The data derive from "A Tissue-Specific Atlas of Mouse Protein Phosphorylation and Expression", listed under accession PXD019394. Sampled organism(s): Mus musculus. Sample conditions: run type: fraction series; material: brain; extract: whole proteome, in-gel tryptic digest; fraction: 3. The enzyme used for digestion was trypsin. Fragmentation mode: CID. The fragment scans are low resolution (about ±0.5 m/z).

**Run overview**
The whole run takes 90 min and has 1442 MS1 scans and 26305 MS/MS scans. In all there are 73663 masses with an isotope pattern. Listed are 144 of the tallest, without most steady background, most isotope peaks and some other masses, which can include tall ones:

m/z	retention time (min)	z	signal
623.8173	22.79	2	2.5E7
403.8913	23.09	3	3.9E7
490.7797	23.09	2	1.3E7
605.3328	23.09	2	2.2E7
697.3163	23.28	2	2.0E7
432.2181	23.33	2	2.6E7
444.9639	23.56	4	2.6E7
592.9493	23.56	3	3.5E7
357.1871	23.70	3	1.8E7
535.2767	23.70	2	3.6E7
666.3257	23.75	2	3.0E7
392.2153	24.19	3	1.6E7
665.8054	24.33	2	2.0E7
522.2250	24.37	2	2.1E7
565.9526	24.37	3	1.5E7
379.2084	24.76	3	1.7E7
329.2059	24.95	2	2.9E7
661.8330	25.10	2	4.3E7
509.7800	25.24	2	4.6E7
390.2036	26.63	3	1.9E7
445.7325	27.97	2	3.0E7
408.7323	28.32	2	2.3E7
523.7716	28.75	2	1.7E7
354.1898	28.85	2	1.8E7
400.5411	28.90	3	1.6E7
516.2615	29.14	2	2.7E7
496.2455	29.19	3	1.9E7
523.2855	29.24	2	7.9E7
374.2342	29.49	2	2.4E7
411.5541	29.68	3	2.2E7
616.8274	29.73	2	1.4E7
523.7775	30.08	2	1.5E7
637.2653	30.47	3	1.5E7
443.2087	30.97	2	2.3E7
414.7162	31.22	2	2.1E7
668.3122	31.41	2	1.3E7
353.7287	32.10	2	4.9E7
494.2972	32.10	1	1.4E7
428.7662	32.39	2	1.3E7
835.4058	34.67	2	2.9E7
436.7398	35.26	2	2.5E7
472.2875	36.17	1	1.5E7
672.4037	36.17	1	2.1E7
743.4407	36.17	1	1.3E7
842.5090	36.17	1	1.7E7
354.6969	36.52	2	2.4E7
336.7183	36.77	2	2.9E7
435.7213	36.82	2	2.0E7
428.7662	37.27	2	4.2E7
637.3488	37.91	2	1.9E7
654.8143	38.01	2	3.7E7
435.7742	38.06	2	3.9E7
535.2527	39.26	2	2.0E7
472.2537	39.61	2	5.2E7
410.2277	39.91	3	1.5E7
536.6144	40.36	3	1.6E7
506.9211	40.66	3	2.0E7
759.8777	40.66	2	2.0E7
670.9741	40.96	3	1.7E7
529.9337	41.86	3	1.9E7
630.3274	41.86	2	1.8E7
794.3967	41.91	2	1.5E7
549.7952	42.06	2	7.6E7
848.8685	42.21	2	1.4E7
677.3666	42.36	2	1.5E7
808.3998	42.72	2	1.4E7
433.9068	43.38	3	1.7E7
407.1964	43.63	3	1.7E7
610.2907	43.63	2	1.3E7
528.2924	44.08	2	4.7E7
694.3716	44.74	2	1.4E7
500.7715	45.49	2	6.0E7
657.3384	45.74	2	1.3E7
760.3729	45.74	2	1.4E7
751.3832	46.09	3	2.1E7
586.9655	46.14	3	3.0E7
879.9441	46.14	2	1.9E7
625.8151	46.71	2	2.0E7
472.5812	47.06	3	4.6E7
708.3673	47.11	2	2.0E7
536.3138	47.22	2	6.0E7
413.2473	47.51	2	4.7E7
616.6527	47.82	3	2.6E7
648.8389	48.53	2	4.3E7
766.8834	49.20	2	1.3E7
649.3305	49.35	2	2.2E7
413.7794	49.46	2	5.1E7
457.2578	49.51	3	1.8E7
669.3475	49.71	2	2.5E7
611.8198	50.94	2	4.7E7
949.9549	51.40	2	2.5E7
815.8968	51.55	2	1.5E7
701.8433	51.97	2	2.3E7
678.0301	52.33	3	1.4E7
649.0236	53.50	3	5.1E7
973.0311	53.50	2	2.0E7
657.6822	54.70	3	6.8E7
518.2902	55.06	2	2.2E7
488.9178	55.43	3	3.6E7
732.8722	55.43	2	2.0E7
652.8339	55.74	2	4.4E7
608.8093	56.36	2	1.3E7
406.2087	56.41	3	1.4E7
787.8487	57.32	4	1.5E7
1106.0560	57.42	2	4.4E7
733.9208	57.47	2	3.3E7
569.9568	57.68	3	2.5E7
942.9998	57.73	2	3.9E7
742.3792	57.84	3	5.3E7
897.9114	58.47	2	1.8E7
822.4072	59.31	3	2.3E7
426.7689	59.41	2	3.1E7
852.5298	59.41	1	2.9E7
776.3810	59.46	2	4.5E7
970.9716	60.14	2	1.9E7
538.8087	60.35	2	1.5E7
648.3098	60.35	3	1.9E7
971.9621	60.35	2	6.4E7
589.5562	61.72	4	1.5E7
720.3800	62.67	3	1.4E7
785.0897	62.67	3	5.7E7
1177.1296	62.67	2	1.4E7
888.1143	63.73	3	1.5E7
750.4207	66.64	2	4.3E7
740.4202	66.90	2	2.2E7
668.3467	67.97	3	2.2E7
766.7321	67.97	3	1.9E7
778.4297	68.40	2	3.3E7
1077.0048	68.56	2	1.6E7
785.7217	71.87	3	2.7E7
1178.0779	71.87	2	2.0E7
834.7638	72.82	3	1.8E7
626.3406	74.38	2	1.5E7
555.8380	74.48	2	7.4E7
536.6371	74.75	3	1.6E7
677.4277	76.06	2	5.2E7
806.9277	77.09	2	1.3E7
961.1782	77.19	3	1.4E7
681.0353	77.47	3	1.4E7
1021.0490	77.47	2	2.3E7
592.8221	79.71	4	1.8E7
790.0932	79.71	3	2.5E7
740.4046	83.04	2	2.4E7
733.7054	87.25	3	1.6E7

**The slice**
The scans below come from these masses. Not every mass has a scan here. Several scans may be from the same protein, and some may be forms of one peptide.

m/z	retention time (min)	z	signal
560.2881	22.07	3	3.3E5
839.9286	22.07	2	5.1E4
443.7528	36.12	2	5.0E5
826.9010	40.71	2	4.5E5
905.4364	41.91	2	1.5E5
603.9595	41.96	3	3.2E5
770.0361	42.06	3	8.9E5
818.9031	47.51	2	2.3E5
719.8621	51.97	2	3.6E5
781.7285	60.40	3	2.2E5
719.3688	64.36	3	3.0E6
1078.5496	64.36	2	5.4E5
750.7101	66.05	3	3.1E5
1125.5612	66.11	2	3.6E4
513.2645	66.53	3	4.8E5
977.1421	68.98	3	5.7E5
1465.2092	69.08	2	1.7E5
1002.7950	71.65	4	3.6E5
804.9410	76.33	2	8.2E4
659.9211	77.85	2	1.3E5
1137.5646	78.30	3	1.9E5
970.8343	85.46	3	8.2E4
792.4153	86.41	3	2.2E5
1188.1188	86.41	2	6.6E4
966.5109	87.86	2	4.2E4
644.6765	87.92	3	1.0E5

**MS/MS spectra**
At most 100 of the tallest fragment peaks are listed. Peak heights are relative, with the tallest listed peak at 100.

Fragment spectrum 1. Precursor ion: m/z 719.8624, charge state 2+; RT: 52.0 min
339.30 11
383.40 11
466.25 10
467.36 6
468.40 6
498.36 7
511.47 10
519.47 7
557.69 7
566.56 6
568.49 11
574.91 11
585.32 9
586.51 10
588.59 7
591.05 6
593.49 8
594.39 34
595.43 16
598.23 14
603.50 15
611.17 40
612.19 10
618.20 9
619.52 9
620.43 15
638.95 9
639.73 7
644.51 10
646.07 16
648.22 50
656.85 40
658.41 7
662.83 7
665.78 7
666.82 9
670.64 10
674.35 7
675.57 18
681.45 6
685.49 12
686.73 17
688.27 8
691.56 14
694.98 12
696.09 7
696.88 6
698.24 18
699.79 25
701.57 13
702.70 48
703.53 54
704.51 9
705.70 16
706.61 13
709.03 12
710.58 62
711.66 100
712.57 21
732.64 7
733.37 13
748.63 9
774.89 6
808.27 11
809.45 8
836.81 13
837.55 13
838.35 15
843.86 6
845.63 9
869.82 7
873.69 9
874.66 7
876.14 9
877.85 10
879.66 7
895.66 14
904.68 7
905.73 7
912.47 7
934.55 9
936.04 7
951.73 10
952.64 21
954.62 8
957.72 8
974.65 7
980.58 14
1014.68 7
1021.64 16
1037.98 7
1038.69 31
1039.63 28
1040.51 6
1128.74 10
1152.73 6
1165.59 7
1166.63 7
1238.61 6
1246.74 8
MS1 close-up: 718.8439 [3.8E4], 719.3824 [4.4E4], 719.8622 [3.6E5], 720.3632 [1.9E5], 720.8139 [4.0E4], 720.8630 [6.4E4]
Annotated peaks:
466.25	y3 +QYR
594.39	y4 +Q
951.73	y7 +DLE
1038.69	y8 +S
1238.61	y10 +SL
603.50	b6
845.63	b8 +LE
934.55	y7-NH3
1021.64	y8-NH3
611.17	y10-H2O(2+)
383.40	b4-H2O
1246.74	b11-H2O
710.58	parent-H2O(2+)
595.43	y4 13C
Sequence: LSSLSDLEQQYR [near certain, 99%]
From: Receptor tyrosine-protein kinase erbB-4 (Erbb4, Q61527)

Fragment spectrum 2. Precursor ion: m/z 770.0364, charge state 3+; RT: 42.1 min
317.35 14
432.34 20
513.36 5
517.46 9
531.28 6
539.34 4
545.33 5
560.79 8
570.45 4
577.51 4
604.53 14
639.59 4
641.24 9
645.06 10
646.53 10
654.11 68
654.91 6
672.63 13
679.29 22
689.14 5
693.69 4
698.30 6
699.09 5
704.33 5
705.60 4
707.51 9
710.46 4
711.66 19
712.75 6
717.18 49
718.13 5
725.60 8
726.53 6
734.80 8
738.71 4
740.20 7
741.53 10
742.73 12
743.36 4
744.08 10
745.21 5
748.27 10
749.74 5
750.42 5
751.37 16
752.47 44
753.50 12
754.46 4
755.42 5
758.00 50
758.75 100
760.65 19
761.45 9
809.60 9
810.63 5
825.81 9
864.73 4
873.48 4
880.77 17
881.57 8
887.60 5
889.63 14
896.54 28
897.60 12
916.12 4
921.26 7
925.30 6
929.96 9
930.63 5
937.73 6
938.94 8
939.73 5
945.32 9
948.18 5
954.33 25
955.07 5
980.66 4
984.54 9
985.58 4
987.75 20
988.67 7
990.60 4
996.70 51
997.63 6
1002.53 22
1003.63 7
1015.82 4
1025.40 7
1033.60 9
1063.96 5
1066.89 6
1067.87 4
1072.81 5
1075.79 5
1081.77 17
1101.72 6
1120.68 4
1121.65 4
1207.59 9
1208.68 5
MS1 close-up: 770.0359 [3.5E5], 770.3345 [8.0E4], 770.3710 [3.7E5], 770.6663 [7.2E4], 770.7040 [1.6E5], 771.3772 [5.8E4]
Annotated peaks:
317.35	y3 +GLK
432.34	y4 +N[Deamidated]
545.33	y5 +I
646.53	y6 +T
809.60	y7 +Y
896.54	y8 +S
1033.60	y9 +H
517.46	y9(2+)
1120.68	y10 +S
1207.59	y11 +S
604.53	y11(2+)
654.11	y12(2+) +V
711.66	y13(2+) +D
825.81	y15(2+) +DI
889.63	y16(2+) +Q
954.33	y17(2+) +E
679.29	y18(3+) +K
1075.79	y19(2+) +D
751.37	y20(3+) +T
531.28	b5
887.60	b8 +QDI
1002.53	b9 +D
1101.72	b10 +V
938.94	b17(2+)
996.70	b18(2+) +N[Deamidated]
1081.77	b20(2+) +GL
645.06	y12-H2O(2+)
984.54	b9-H2O
741.53	b14-H2O(2+)
929.96	b17-H2O(2+)
987.75	b18-H2O(2+)
810.63	y7 13C
897.60	y8 13C
1003.63	b9 13C
1208.68	y11 13C
Sequence: GTDKEQDIDVSSHSYTIN[Deamidated]GLK [near certain, 99%]
From: Neogenin (Neo1, P97798)

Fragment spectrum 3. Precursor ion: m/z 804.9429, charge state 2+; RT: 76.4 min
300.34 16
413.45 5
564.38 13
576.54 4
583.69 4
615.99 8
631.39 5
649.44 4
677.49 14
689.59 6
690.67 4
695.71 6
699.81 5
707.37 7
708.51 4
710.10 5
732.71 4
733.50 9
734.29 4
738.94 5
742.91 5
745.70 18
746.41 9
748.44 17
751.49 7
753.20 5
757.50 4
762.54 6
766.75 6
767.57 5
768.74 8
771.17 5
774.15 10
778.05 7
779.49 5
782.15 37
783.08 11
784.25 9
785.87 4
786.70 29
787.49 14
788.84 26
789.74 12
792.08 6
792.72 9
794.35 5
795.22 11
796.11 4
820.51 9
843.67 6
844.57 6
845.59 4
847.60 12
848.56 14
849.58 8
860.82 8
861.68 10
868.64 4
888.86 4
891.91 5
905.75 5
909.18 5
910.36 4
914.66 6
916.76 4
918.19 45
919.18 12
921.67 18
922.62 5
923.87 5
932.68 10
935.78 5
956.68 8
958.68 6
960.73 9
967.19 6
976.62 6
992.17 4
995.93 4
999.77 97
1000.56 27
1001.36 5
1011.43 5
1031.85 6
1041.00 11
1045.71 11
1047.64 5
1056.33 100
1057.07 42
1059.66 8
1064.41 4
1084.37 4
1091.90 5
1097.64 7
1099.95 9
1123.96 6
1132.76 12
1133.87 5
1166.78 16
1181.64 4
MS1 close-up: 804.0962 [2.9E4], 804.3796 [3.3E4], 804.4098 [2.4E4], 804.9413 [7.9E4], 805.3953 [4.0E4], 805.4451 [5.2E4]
Annotated peaks:
564.38	y4
677.49	y5 +L
748.44	y6 +A
847.60	y7 +V
960.73	y8 +L
1059.66	y9 +V
649.44	b6
762.54	b7 +L
861.68	b8 +V
932.68	b9 +A
1045.71	b10 +L
631.39	b6-H2O
914.66	b9-H2O
Sequence: EVTGYVLVALNQFR [very likely, 90%]
From: Receptor tyrosine-protein kinase erbB-4 (Erbb4, Q61527)

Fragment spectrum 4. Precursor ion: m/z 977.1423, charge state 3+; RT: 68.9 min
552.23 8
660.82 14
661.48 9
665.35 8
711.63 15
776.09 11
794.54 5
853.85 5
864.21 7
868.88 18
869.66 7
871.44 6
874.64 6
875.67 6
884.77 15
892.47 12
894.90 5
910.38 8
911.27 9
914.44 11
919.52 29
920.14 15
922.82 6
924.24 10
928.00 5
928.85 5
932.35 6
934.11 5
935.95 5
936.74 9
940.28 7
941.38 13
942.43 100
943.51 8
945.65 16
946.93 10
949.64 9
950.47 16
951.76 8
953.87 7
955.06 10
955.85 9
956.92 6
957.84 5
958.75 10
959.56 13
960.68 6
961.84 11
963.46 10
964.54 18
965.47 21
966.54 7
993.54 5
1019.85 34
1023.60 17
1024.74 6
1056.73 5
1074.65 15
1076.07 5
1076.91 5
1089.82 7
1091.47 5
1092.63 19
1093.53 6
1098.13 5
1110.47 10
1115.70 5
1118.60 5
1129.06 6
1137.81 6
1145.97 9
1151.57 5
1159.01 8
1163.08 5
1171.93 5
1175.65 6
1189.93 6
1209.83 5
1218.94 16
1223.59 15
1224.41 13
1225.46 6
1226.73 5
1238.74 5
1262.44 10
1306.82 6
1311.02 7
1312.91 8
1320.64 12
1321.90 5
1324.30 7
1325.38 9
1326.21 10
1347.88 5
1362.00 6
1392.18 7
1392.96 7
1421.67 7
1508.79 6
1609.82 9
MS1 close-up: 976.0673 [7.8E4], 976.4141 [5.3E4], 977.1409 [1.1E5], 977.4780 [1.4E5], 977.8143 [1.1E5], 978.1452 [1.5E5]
Annotated peaks:
552.23	y4
665.35	y5 +I
794.54	y6 +E
1023.60	y9 +GN[Deamidated]G
1110.47	y10 +S
1223.59	y11 +L
1320.64	y12 +P
660.82	y12(2+)
1421.67	y13 +T
711.63	y13(2+)
776.09	y14(2+) +E
868.88	y15(2+) +W
919.52	y16(2+) +T
1019.85	y18(2+) +TV
1076.07	y19(2+) +I
1218.94	y22(2+) +PTS
1262.44	y23(2+) +S
1312.91	y24(2+) +T
892.47	b9
993.54	b10 +T
1092.63	b11 +V
1508.79	b14 +TWE
1609.82	b15 +T
1392.18	b26(2+)
1074.65	b11-H2O
1175.65	b12-H2O
965.47	a10
1024.74	y9 13C
1224.41	y11 13C
Sequence: AYATSPTSITVTWETPLSGN[Deamidated]GEIQNYK [very likely, 95%]
From: Neogenin (Neo1, P97798)

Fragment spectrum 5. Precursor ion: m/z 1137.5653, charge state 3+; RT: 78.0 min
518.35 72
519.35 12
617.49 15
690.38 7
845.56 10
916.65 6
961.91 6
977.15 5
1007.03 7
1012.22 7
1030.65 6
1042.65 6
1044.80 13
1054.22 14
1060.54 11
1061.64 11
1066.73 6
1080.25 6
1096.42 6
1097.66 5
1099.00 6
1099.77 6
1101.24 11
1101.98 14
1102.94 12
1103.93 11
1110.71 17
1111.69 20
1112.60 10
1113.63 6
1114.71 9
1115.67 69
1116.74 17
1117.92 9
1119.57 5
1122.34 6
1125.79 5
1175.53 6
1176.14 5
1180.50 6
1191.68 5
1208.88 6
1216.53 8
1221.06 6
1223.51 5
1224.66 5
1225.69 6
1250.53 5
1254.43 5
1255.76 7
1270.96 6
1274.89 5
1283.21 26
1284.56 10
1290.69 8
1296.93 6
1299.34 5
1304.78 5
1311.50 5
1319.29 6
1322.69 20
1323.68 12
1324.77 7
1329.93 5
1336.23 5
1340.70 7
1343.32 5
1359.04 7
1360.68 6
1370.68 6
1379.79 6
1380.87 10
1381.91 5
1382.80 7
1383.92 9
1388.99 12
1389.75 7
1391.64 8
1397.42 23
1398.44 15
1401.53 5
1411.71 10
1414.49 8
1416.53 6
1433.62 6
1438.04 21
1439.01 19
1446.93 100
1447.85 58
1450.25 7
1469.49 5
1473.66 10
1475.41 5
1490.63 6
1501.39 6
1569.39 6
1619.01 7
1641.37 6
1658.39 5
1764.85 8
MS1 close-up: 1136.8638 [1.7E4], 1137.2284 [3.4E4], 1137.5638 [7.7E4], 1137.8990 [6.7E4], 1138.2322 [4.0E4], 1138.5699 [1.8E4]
Annotated peaks:
518.35	y4
617.49	y5 +V
845.56	y7 +DL
916.65	y8 +A
1030.65	y9 +N
1044.80	y19(2+)
1360.68	y25(2+)
1473.66	y27(2+) +PE
690.38	b6
1060.54	b10
1223.51	b11 +Y
1322.69	b12 +V
1379.79	b13 +G
1764.85	b17
1283.21	b24(2+)
1340.70	b25(2+) +D
1397.42	b26(2+) +L
1446.93	b27(2+) +V
1111.69	y10-H2O
519.35	y4 13C
1112.60	y10-H2O 13C
1323.68	b12 13C
Sequence: FTSQPEPSSVYVGNSAILNC[Carbamidomethyl]EVNADLVPFVR isolated at M+1 [very likely, 90%]
From: Neogenin (Neo1, P97798)

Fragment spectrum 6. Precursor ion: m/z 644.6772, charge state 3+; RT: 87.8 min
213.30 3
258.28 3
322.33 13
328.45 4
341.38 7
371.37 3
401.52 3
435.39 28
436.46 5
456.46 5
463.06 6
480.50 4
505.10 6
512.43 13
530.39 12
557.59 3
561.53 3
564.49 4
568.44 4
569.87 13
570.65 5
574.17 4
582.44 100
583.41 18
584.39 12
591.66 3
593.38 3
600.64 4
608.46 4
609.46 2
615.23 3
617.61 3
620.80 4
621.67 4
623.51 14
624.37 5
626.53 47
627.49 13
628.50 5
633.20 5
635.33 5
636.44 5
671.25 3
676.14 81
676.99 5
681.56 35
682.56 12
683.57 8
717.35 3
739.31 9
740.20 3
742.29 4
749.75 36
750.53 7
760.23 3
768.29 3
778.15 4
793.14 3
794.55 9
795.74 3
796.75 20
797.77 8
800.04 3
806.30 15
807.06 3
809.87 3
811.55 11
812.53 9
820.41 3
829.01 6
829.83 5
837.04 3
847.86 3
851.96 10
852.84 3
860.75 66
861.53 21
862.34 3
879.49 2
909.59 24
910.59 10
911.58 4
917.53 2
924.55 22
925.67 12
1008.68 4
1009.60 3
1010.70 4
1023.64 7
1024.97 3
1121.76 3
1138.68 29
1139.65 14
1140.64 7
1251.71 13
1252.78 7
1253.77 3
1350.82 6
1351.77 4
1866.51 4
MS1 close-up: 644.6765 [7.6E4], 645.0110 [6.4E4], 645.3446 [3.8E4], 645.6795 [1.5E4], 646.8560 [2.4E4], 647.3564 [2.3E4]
Annotated peaks:
322.33	y2 +M[Oxidation]R
435.39	y3 +L
582.44	y4 +F
681.56	y5 +V
794.55	y6 +L
909.59	y7 +D
1008.68	y8 +V
505.10	y8(2+)
1121.76	y9 +I
739.31	y12(2+) +PEE
796.75	y13(2+) +D
860.75	y14(2+) +Q
213.30	b2 +VL
456.46	b4 +QD
811.55	b7 +PEE
924.55	b8 +I
1023.64	b9 +V
512.43	b9(2+)
1138.68	b10 +D
569.87	b10(2+)
1251.71	b11 +L
1350.82	b12 +V
676.14	b12(2+)
749.75	b13(2+) +F
806.30	b14(2+) +L
564.49	y4-H2O
436.46	y3 13C
583.41	y4 13C
682.56	y5 13C
795.74	y6 13C
910.59	y7 13C
925.67	b8 13C
1009.60	y8 13C
1139.65	b10 13C
1252.78	b11 13C
1351.77	b12 13C
Sequence: VLQDPEEIVDLVFLM[Oxidation]R [near certain, 99%]
From: Neogenin (Neo1, P97798)

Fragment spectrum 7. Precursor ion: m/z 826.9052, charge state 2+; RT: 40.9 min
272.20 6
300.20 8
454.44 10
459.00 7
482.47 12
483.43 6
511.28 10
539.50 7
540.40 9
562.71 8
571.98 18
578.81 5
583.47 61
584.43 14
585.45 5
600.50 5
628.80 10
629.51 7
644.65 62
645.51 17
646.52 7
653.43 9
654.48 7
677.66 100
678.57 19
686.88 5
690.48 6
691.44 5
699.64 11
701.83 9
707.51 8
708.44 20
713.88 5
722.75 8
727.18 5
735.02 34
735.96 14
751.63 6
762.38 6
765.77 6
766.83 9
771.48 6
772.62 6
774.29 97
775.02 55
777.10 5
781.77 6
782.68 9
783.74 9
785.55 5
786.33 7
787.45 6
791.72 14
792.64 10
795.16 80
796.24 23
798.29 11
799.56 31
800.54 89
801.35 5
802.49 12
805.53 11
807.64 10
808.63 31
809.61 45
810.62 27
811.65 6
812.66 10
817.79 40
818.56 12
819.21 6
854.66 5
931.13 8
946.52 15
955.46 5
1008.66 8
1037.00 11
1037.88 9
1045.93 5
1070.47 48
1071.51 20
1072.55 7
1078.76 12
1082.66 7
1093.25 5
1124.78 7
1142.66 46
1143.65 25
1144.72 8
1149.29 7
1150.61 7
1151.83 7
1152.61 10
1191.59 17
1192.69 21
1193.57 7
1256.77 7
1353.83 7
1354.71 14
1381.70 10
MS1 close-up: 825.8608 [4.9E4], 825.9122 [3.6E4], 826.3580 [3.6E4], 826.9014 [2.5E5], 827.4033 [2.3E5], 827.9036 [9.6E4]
Annotated peaks:
482.47	y4
583.47	y5 +T
799.56	y7 +TD
946.52	y8 +M[Oxidation]
1142.66	y10 +PV
571.98	y10(2+)
1256.77	y11 +N
628.80	y11(2+)
1353.83	y12 +P
677.66	y12(2+)
735.02	y13(2+) +D
783.74	y14(2+) +P
300.20	b3 +SPD
511.28	b5 +PN
707.51	b7 +PV
955.46	b9 +M[Oxidation]T
1070.47	b10 +D
1381.70	b13 +TPI
817.79	parent-H2O(2+)
584.43	y5 13C
1071.51	b10 13C
1143.65	y10 13C
Sequence: SPDPNPVM[Oxidation]TDTPIPR [near certain, 99%]
From: Neogenin (Neo1, P97798)

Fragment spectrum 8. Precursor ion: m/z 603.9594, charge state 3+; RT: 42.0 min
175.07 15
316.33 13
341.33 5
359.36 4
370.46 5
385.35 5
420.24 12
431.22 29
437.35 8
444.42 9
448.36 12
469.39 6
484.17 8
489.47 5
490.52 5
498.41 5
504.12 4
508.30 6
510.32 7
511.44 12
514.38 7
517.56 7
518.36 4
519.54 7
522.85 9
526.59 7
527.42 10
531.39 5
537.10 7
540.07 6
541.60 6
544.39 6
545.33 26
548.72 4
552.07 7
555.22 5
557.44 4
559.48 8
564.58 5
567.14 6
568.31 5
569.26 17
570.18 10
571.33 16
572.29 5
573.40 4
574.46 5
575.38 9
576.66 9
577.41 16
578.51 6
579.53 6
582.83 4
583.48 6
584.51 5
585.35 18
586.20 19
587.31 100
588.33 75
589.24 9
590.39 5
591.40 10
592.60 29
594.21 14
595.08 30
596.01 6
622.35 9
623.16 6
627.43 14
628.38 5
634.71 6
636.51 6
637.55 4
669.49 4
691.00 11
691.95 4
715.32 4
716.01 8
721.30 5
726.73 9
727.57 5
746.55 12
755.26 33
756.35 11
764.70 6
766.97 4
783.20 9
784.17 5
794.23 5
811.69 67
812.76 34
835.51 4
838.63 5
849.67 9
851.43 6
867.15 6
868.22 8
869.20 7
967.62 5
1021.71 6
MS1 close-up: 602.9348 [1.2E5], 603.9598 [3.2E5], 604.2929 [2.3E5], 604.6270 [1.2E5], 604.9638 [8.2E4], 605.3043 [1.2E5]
Annotated peaks:
627.43	y5
755.26	y6 +Q
622.35	y10(2+)
691.00	y11(2+) +H
811.69	y13(2+) +LQ
567.14	b5
592.60	b10(2+)
628.38	y5 13C
756.35	y6 13C
Sequence: STLQHPDYLQEYSTK [near certain, 98%]
From: Receptor tyrosine-protein kinase erbB-4 (Erbb4, Q61527)

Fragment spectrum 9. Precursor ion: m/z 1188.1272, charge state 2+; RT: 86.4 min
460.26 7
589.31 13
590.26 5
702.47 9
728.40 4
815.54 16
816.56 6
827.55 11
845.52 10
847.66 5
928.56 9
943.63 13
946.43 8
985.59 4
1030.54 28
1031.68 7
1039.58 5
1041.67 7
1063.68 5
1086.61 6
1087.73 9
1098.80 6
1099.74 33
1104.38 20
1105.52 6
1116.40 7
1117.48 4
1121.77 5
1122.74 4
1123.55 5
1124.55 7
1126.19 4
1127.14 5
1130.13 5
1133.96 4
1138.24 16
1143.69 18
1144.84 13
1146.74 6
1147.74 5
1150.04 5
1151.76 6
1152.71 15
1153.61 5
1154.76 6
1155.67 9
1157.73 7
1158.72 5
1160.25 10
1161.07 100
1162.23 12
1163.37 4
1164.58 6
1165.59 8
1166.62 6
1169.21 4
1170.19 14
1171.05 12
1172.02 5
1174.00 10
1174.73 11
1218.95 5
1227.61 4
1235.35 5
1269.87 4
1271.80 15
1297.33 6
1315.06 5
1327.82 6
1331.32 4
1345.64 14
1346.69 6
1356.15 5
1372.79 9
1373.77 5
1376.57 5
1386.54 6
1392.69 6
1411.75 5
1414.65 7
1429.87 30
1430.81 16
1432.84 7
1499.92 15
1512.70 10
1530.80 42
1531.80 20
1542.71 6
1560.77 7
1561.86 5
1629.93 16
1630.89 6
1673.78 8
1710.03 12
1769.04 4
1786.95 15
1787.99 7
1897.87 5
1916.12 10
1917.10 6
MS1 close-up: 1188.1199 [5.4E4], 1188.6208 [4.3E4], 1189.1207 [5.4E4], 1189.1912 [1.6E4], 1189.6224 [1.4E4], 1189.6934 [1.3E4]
Annotated peaks:
460.26	y4
589.31	y5 +E
702.47	y6 +I
815.54	y7 +L
943.63	y8 +Q
1030.54	y9 +S
1143.69	y10 +L
1271.80	y11 +Q
1372.79	y12 +T
1429.87	y13 +G
1530.80	y14 +T
1629.93	y15 +V
845.52	b8
946.43	b9 +T
1345.64	b13
1432.84	b14 +S
1560.77	b15 +Q
1673.78	b16 +L
1786.95	b17 +I
1916.12	b18 +E
1411.75	y13-H2O
728.40	b7-H2O
827.55	b8-H2O
928.56	b9-H2O
985.59	b10-H2O
1086.61	b11-H2O
1327.82	b13-H2O
1414.65	b14-H2O
1542.71	b15-H2O
1769.04	b17-H2O
590.26	y5 13C
816.56	y7 13C
1031.68	y9 13C
1144.84	y10 13C
1346.69	b13 13C
1373.77	y12 13C
1430.81	y13 13C
1531.80	y14 13C
1561.86	b15 13C
1630.89	y15 13C
1787.99	b17 13C
1917.10	b18 13C
Sequence: SDVTETLVTGTQLSQLIEGLDR [very likely, 90%]
From: Neogenin (Neo1, P97798)

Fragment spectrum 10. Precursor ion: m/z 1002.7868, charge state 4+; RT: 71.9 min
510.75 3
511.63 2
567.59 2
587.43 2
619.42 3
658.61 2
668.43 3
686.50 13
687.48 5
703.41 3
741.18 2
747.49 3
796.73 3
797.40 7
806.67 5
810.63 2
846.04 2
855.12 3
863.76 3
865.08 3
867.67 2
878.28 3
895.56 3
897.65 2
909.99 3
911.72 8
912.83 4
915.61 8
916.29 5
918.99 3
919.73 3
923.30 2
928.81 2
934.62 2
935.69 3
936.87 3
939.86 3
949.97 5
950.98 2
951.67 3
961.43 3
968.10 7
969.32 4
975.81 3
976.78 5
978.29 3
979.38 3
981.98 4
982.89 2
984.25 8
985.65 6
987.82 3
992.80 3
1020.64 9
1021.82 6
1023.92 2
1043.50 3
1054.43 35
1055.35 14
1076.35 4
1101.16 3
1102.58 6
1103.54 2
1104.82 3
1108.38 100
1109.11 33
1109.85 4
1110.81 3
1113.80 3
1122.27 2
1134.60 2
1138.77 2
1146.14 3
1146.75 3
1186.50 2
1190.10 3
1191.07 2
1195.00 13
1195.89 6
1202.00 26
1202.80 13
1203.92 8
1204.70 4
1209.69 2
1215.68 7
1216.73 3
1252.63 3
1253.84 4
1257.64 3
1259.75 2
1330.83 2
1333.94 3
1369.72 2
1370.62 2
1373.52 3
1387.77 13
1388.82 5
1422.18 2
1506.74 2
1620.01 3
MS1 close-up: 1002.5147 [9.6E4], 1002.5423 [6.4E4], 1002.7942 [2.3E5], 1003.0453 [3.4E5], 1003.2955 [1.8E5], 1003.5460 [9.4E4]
Annotated peaks:
1054.43	y19(2+)
1195.00	y22(2+) +PAL
1108.38	y31(3+)
1202.00	y34(3+) +PAI
686.50	b7
687.48	b7 13C
Sequence: SFAVPAIPPPGPPLYDPALPSTPLLSQQALN[Deamidated]HHIHSVK [long shot, 30%]; or SFAVPAIPPPGPPLYDPALPSTPLLSQQ[Deamidated]ALNHHIHSVK [long shot, 15%]; or SFAVPAIPPPGPPLYDPALPSTPLLSQ[Deamidated]QALNHHIHSVK [long shot, 15%]
These differ only in where the modification sits.
From: Neogenin (Neo1, P97798), if the peptide is right

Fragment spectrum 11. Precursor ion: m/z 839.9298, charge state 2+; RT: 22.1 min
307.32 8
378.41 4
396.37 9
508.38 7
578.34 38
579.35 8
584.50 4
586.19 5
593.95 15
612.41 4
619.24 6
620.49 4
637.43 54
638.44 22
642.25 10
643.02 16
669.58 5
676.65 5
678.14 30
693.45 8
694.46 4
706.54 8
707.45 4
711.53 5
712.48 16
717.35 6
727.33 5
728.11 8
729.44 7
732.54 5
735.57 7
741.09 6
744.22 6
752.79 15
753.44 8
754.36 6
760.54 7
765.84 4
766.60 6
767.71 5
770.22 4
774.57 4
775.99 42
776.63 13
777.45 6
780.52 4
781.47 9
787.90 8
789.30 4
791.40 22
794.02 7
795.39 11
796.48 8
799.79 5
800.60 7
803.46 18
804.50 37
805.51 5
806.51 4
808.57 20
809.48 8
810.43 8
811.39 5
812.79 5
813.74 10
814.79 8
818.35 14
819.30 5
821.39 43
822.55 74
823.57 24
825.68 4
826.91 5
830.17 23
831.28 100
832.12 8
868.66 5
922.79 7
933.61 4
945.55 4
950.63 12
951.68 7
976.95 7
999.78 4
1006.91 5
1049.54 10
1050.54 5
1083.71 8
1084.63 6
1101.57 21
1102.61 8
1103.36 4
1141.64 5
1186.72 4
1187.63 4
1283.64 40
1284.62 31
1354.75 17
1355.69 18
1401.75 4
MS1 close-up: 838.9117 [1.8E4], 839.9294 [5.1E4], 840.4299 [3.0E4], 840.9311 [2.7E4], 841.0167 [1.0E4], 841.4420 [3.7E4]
Annotated peaks:
578.34	y5
693.45	y6 +D
822.55	y7 +E
950.63	y8 +Q
1049.54	y9 +V
593.95	y10(2+) +H
1283.64	y11 +P
642.25	y11(2+)
1354.75	y12 +A
678.14	y12(2+)
775.99	y14(2+) +PV
396.37	b4
729.44	b7 +PHV
1101.57	b10 +QED
307.32	b3-H2O
612.41	b6-H2O
711.53	b7-H2O
712.48	b7-NH3
831.28	parent-H2O(2+)
579.35	y5 13C
694.46	y6 13C
823.57	y7 13C
951.68	y8 13C
1050.54	y9 13C
1102.61	b10 13C
1284.62	y11 13C
1355.69	y12 13C
Sequence: KPVAPHVQEDSSTQR [near certain, 99%]
From: Receptor tyrosine-protein kinase erbB-4 (Erbb4, Q61527)

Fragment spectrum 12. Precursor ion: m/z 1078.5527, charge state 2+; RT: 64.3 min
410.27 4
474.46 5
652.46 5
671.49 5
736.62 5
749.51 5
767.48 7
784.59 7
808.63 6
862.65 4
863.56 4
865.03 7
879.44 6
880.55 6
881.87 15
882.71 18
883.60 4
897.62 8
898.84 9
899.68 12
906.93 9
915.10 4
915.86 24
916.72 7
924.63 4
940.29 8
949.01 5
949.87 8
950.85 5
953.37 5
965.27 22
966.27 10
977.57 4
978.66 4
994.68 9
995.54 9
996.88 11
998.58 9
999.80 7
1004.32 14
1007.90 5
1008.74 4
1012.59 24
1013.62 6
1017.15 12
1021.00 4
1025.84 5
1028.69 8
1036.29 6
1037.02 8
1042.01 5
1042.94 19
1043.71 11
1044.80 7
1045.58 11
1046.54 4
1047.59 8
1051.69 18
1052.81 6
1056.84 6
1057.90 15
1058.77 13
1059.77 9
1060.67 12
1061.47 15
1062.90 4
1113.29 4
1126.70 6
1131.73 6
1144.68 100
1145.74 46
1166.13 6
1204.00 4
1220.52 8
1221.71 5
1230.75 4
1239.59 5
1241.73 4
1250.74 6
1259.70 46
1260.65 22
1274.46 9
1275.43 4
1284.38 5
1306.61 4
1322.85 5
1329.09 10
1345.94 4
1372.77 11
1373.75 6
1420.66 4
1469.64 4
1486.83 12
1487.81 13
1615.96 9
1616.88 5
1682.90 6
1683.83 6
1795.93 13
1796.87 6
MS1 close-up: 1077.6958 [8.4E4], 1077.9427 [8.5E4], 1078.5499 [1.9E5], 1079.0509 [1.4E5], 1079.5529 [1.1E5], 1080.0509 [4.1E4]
Annotated peaks:
474.46	y4
736.62	y6 +YV
1047.59	y9 +SSH
1144.68	y10 +P
1259.70	y11 +D
1372.77	y12 +L
1486.83	y13 +N
1615.96	y14 +E
808.63	y14(2+)
865.03	y15(2+) +I
915.86	y16(2+) +T
897.62	b7
1012.59	b8 +D
1420.66	b12
1682.90	b14 +YV
1795.93	b15 +I
1126.70	y10-H2O
1241.73	y11-H2O
410.27	b3-H2O
652.46	b5-H2O
767.48	b6-NH3
879.44	b7-H2O
995.54	b8-NH3
1013.62	b8 13C
1145.74	y10 13C
1260.65	y11 13C
1373.75	y12 13C
1487.81	y13 13C
1616.88	y14 13C
1683.83	b14 13C
1796.87	b15 13C
Sequence: YYTIENLDPSSHYVITLK [near certain, 99%]
From: Neogenin (Neo1, P97798)

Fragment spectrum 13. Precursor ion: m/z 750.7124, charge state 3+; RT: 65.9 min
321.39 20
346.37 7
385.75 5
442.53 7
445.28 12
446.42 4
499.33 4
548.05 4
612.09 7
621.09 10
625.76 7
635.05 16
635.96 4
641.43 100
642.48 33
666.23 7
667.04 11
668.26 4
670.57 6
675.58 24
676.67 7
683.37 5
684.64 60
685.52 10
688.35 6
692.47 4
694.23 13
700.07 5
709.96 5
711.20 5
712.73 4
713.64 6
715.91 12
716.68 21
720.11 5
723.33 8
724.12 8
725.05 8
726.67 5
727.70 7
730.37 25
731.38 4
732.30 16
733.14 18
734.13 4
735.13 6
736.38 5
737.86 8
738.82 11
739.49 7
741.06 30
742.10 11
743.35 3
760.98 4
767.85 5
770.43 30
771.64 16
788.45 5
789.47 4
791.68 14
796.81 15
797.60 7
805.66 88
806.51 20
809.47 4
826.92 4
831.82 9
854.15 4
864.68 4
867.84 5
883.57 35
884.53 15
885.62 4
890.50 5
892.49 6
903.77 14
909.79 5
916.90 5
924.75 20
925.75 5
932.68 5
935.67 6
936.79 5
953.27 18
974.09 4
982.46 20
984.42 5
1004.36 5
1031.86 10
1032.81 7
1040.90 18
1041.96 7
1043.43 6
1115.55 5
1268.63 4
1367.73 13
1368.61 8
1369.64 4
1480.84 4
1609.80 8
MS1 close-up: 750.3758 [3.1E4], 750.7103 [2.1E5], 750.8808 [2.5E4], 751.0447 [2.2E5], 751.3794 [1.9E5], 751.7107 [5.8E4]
Annotated peaks:
346.37	y3 +GNR
445.28	y4 +V
641.43	y6 +PV
321.39	y6(2+)
770.43	y7 +E
883.57	y8 +I
982.46	y9 +V
831.82	y14(2+)
924.75	y16(2+) +NA
974.09	y17(2+) +V
1031.86	y18(2+) +D
1268.63	b11
635.05	b11(2+)
1367.73	b12 +V
684.64	b12(2+)
1480.84	b13 +I
741.06	b13(2+)
1609.80	b14 +E
805.66	b14(2+)
854.15	b15(2+) +P
903.77	b16(2+) +V
953.27	b17(2+) +V
499.33	b5-H2O
675.58	b12-H2O(2+)
732.30	b13-H2O(2+) or b13-NH3(2+)
796.81	b14-H2O(2+) or b14-NH3(2+)
446.42	y4 13C
884.53	y8 13C
1368.61	b12 13C
Sequence: STDVNAEIHDWVIEPVVGNR [near certain, 99%]
From: Neogenin (Neo1, P97798)

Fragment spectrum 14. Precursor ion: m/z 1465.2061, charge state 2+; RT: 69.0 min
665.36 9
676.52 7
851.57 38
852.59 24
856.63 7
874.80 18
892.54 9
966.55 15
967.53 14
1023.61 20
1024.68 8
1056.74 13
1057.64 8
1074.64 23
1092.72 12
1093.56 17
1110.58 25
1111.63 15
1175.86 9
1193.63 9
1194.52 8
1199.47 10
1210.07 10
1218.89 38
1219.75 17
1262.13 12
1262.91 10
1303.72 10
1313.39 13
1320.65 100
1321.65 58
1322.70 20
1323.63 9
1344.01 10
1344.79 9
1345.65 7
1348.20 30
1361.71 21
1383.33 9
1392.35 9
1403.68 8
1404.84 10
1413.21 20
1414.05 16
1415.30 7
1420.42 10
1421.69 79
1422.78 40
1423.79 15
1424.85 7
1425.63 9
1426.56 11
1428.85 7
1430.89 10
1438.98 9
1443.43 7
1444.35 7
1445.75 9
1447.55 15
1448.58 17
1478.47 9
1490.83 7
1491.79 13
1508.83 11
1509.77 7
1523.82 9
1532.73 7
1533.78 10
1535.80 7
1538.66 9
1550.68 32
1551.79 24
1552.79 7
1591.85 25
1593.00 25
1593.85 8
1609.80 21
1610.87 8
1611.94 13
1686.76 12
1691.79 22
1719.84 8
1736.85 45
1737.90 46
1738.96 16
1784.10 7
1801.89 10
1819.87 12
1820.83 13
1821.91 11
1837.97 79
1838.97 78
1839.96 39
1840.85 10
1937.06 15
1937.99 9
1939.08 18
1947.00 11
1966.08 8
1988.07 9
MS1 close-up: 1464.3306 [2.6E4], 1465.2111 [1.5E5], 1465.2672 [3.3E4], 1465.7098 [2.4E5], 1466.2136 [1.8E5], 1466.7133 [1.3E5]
Same neutral mass as scan 4, in a different charge state and at about the same time. The peaks in common include scan 4's b15, y5, y9, y10, y12, y13, y22(2+) and y23(2+).
Annotated peaks:
665.36	y5
851.57	y7 +GE
966.55	y8 +N[Deamidated]
1023.61	y9 +G
1110.58	y10 +S
1320.65	y12 +PL
1421.69	y13 +T
1550.68	y14 +E
1736.85	y15 +W
1837.97	y16 +T
1937.06	y17 +V
1218.89	y22(2+)
1262.13	y23(2+) +S
1348.20	y25(2+) +AT
892.54	b9
1092.72	b11 +TV
1193.63	b12 +T
1508.83	b14 +WE
1609.80	b15 +T
1403.68	y13-H2O
1532.73	y14-H2O
1533.78	y14-NH3
1719.84	y15-NH3
1074.64	b11-H2O
1361.71	b13-H2O
1490.83	b14-H2O
1591.85	b15-H2O
1801.89	b17-H2O
1819.87	b17 or y16-H2O
852.59	y7 13C
1024.68	y9 13C
1111.63	y10 13C
1194.52	b12 13C
1321.65	y12 13C
1422.78	y13 13C
1509.77	b14 13C
1551.79	y14 13C
1593.00	b15-H2O 13C
1610.87	b15 13C
1737.90	y15 13C
1838.97	y16 13C
1937.99	y17 13C
Sequence: AYATSPTSITVTWETPLSGN[Deamidated]GEIQNYK [very likely, 90%]
From: Neogenin (Neo1, P97798)

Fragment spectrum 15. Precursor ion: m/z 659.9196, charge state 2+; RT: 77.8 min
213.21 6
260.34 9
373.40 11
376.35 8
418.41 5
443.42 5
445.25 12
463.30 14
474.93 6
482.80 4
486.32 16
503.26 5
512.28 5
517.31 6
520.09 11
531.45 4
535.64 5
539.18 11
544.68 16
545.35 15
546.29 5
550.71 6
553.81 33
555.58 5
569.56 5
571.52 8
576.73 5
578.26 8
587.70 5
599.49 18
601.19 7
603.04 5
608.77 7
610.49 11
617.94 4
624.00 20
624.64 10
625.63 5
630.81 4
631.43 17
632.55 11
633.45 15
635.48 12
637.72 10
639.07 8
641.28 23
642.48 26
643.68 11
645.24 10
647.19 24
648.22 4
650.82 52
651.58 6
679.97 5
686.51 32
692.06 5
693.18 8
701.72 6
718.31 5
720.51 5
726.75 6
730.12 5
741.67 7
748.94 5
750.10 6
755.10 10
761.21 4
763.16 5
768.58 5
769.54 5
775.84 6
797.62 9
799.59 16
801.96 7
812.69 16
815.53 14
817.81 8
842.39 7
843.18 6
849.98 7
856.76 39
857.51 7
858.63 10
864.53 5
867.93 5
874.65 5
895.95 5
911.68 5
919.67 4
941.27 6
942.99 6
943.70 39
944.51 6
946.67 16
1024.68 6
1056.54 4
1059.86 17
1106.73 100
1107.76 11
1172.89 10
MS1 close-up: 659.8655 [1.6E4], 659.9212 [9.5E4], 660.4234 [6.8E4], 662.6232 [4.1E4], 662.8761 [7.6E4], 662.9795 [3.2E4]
Annotated peaks:
260.34	y2 +LK
373.40	y3 +I
486.32	y4 +L
599.49	y5 +L
686.51	y6 +S
799.59	y7 +L
856.76	y8 +G
943.70	y9 +S
1106.73	y10 +Y
553.81	y10(2+)
610.49	y11(2+) +L
213.21	b2 +VL
376.35	b3 +Y
463.30	b4 +S
633.45	b6 +GL
720.51	b7 +S
946.67	b9 +LL
1172.89	b11 +IL
445.25	b4-H2O
815.53	b8-H2O
650.82	parent-H2O(2+)
944.51	y9 13C
1107.76	y10 13C
Sequence: VLYSGLSLLILK [near certain, 99%]
From: Receptor tyrosine-protein kinase erbB-4 (Erbb4, Q61527)

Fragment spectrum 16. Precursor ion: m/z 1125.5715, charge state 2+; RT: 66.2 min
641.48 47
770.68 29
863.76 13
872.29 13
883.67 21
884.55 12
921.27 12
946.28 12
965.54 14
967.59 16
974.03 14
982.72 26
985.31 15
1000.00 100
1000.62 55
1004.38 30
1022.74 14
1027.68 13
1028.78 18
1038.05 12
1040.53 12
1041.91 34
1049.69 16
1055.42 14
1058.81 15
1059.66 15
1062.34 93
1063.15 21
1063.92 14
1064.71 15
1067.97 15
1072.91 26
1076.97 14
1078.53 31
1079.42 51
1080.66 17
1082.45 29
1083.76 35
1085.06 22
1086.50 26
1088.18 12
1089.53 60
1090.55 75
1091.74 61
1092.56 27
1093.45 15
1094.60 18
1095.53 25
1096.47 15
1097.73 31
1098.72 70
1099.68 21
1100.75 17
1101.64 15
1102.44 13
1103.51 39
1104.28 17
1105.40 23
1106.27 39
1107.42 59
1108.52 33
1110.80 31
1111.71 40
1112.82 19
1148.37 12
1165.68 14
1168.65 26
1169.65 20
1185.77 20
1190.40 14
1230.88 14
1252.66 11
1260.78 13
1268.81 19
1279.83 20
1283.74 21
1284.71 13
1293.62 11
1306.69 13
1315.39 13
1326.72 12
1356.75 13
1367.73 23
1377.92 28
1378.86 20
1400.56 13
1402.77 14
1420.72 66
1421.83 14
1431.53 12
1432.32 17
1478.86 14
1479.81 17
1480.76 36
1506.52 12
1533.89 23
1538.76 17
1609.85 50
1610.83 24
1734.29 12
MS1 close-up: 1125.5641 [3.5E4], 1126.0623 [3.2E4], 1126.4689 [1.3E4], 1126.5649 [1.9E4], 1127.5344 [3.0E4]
The same neutral mass as scan 13, at another charge and at about the same time. The peaks in common include scan 13's b11, b12, b13, b14, y6, y7, y8 and y9.
Annotated peaks:
641.48	y6
770.68	y7 +E
883.67	y8 +I
982.72	y9 +V
1168.65	y10 +W
1283.74	y11 +D
1420.72	y12 +H
1533.89	y13 +I
967.59	b9
1082.45	b10 +D
1268.81	b11 +W
1367.73	b12 +V
1480.76	b13 +I
1609.85	b14 +E
884.55	y8 13C
1169.65	y10 13C
1284.71	y11 13C
1421.83	y12 13C
1610.83	b14 13C
Sequence: STDVNAEIHDWVIEPVVGNR [very likely, 90%]
From: Neogenin (Neo1, P97798)

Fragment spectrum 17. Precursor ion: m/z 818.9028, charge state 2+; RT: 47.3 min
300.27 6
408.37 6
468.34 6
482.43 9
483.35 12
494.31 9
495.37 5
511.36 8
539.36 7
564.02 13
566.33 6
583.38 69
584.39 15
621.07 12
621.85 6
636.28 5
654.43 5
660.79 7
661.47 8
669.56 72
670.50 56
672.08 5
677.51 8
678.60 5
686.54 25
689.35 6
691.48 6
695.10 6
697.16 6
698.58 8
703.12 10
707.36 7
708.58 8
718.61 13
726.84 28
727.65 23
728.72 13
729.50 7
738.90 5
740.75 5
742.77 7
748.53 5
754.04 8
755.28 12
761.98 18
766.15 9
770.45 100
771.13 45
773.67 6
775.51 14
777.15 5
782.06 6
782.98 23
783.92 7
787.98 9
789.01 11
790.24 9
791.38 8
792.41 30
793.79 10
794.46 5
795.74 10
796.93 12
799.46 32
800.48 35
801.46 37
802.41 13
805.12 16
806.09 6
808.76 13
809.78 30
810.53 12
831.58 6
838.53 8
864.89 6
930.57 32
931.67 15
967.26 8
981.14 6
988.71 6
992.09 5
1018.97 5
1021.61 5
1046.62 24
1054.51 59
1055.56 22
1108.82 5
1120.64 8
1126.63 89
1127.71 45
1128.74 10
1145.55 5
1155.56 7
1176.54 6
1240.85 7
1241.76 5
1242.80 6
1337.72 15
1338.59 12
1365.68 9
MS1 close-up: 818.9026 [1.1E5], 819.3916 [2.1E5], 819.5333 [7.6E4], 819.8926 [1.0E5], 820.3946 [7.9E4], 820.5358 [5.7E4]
Compared with scan 7, this peptide measures about 16.00 Da lighter. Recurring here: that scan's b3, b5, b7, y4, y5 and y7. Shifted by that mass, divided by the ion's charge: scan 7's b10 to 1054.51, b13 to 1365.68, y8 to 930.57, y10 to 1126.63, y10(2+) to 564.02.
Annotated peaks:
482.43	y4
583.38	y5 +T
799.46	y7 +TD
930.57	y8 +M
1126.63	y10 +PV
564.02	y10(2+)
621.07	y11(2+) +N
1337.72	y12 +P
669.56	y12(2+)
726.84	y13(2+) +D
775.51	y14(2+) +P
300.27	b3 +SPD
511.36	b5 +PN
707.36	b7 +PV
838.53	b8 +M
1054.51	b10 +TD
1155.56	b11 +T
1365.68	b13 +PI
566.33	y5-NH3
494.31	b5-NH3
689.35	b7-H2O
483.35	a5
809.78	parent-H2O(2+)
584.39	y5 13C
931.67	y8 13C
1055.56	b10 13C
1127.71	y10 13C
1338.59	y12 13C
Sequence: SPDPNPVMTDTPIPR [near certain, 99%]
From: Neogenin (Neo1, P97798)

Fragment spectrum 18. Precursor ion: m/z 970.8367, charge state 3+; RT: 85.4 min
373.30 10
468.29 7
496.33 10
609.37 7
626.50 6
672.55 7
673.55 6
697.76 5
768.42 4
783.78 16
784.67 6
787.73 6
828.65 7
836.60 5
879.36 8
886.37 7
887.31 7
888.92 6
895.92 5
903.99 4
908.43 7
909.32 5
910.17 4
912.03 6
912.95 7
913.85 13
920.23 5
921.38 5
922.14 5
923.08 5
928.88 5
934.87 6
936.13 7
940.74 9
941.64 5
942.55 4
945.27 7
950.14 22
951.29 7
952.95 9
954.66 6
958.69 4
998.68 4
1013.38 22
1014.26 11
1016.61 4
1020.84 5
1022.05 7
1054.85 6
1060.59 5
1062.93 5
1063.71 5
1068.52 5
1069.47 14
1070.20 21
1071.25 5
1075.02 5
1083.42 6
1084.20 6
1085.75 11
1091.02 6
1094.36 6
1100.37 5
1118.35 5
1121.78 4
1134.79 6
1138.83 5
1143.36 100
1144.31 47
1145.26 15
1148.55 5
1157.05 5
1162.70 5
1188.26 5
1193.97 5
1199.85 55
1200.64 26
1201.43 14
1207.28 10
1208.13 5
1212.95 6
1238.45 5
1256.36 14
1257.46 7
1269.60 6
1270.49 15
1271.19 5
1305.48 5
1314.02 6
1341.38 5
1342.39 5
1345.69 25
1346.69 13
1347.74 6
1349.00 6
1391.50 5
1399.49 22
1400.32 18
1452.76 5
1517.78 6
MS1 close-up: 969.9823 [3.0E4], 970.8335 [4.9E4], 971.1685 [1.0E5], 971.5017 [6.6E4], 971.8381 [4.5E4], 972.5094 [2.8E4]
Annotated peaks:
373.30	y3 +PEK
1085.75	y10
1345.69	y12 +PY
1517.78	y14 +GD
1013.38	y19(2+)
1143.36	y21(2+) +FL
1199.85	y22(2+) +I
1256.36	y23(2+) +L
1399.49	y26(2+) +N[Deamidated]GN
626.50	b6
783.78	b15(2+)
913.85	b17(2+) +PY
496.33	b5-NH3
1069.47	y20(2+) or b10-NH3
1346.69	y12 13C
Sequence: IN[Deamidated]GNLIFLVTGIHGDPYNAIDAIDPEK [likely, 80%]; or INGN[Deamidated]LIFLVTGIHGDPYNAIDAIDPEK [long shot, 10%]
These differ only in where the modification sits.
From: Receptor tyrosine-protein kinase erbB-4 (Erbb4, Q61527)

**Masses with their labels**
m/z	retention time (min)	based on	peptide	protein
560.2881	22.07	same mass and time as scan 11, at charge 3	KPVAPHVQEDSSTQR	Erbb4
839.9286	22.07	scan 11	KPVAPHVQEDSSTQR	Erbb4
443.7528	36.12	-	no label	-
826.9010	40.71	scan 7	SPDPNPVM[Oxidation]TDTPIPR	Neo1
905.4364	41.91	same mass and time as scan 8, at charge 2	STLQHPDYLQEYSTK	Erbb4
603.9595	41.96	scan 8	STLQHPDYLQEYSTK	Erbb4
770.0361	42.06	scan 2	GTDKEQDIDVSSHSYTIN[Deamidated]GLK	Neo1
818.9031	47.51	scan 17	SPDPNPVMTDTPIPR	Neo1
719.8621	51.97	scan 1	LSSLSDLEQQYR	Erbb4
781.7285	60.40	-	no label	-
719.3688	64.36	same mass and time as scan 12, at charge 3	YYTIENLDPSSHYVITLK	Neo1
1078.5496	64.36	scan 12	YYTIENLDPSSHYVITLK	Neo1
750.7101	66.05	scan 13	STDVNAEIHDWVIEPVVGNR	Neo1
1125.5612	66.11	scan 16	STDVNAEIHDWVIEPVVGNR	Neo1
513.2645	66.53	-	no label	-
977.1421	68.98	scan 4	AYATSPTSITVTWETPLSGN[Deamidated]GEIQNYK	Neo1
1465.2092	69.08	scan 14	AYATSPTSITVTWETPLSGN[Deamidated]GEIQNYK	Neo1
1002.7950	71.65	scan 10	SFAVPAIPPPGPPLYDPALPSTPLLSQQALN[Deamidated]HHIHSVK (only a guess)	Neo1, if the peptide is right
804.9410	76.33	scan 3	EVTGYVLVALNQFR	Erbb4
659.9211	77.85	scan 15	VLYSGLSLLILK	Erbb4
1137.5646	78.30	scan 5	FTSQPEPSSVYVGNSAILNC[Carbamidomethyl]EVNADLVPFVR isolated at M+1	Neo1
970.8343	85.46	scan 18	IN[Deamidated]GNLIFLVTGIHGDPYNAIDAIDPEK (site uncertain)	Erbb4
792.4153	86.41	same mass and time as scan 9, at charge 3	SDVTETLVTGTQLSQLIEGLDR	Neo1
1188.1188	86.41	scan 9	SDVTETLVTGTQLSQLIEGLDR	Neo1
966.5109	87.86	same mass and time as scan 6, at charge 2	VLQDPEEIVDLVFLM[Oxidation]R	Neo1
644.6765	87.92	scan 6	VLQDPEEIVDLVFLM[Oxidation]R	Neo1

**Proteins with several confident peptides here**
- Scans 1, 3, 8, 11, 15 and 18: 6 peptides of Receptor tyrosine-protein kinase erbB-4 (Erbb4, Q61527). These scans cover residues 36-47, 82-95, 362-388, 427-438, 1113-1127 and 1251-1265 of its 1308 residues.
- Scans 2, 4, 5, 6, 7, 9, 12, 13, 14, 16 and 17: 8 peptides of Neogenin (Neo1, P97798). These scans cover residues 165-195, 250-265, 578-604, 611-631, 711-732, 824-841, 1026-1045 and 1209-1223 of its 1492 residues. Scan 10 may belong here too.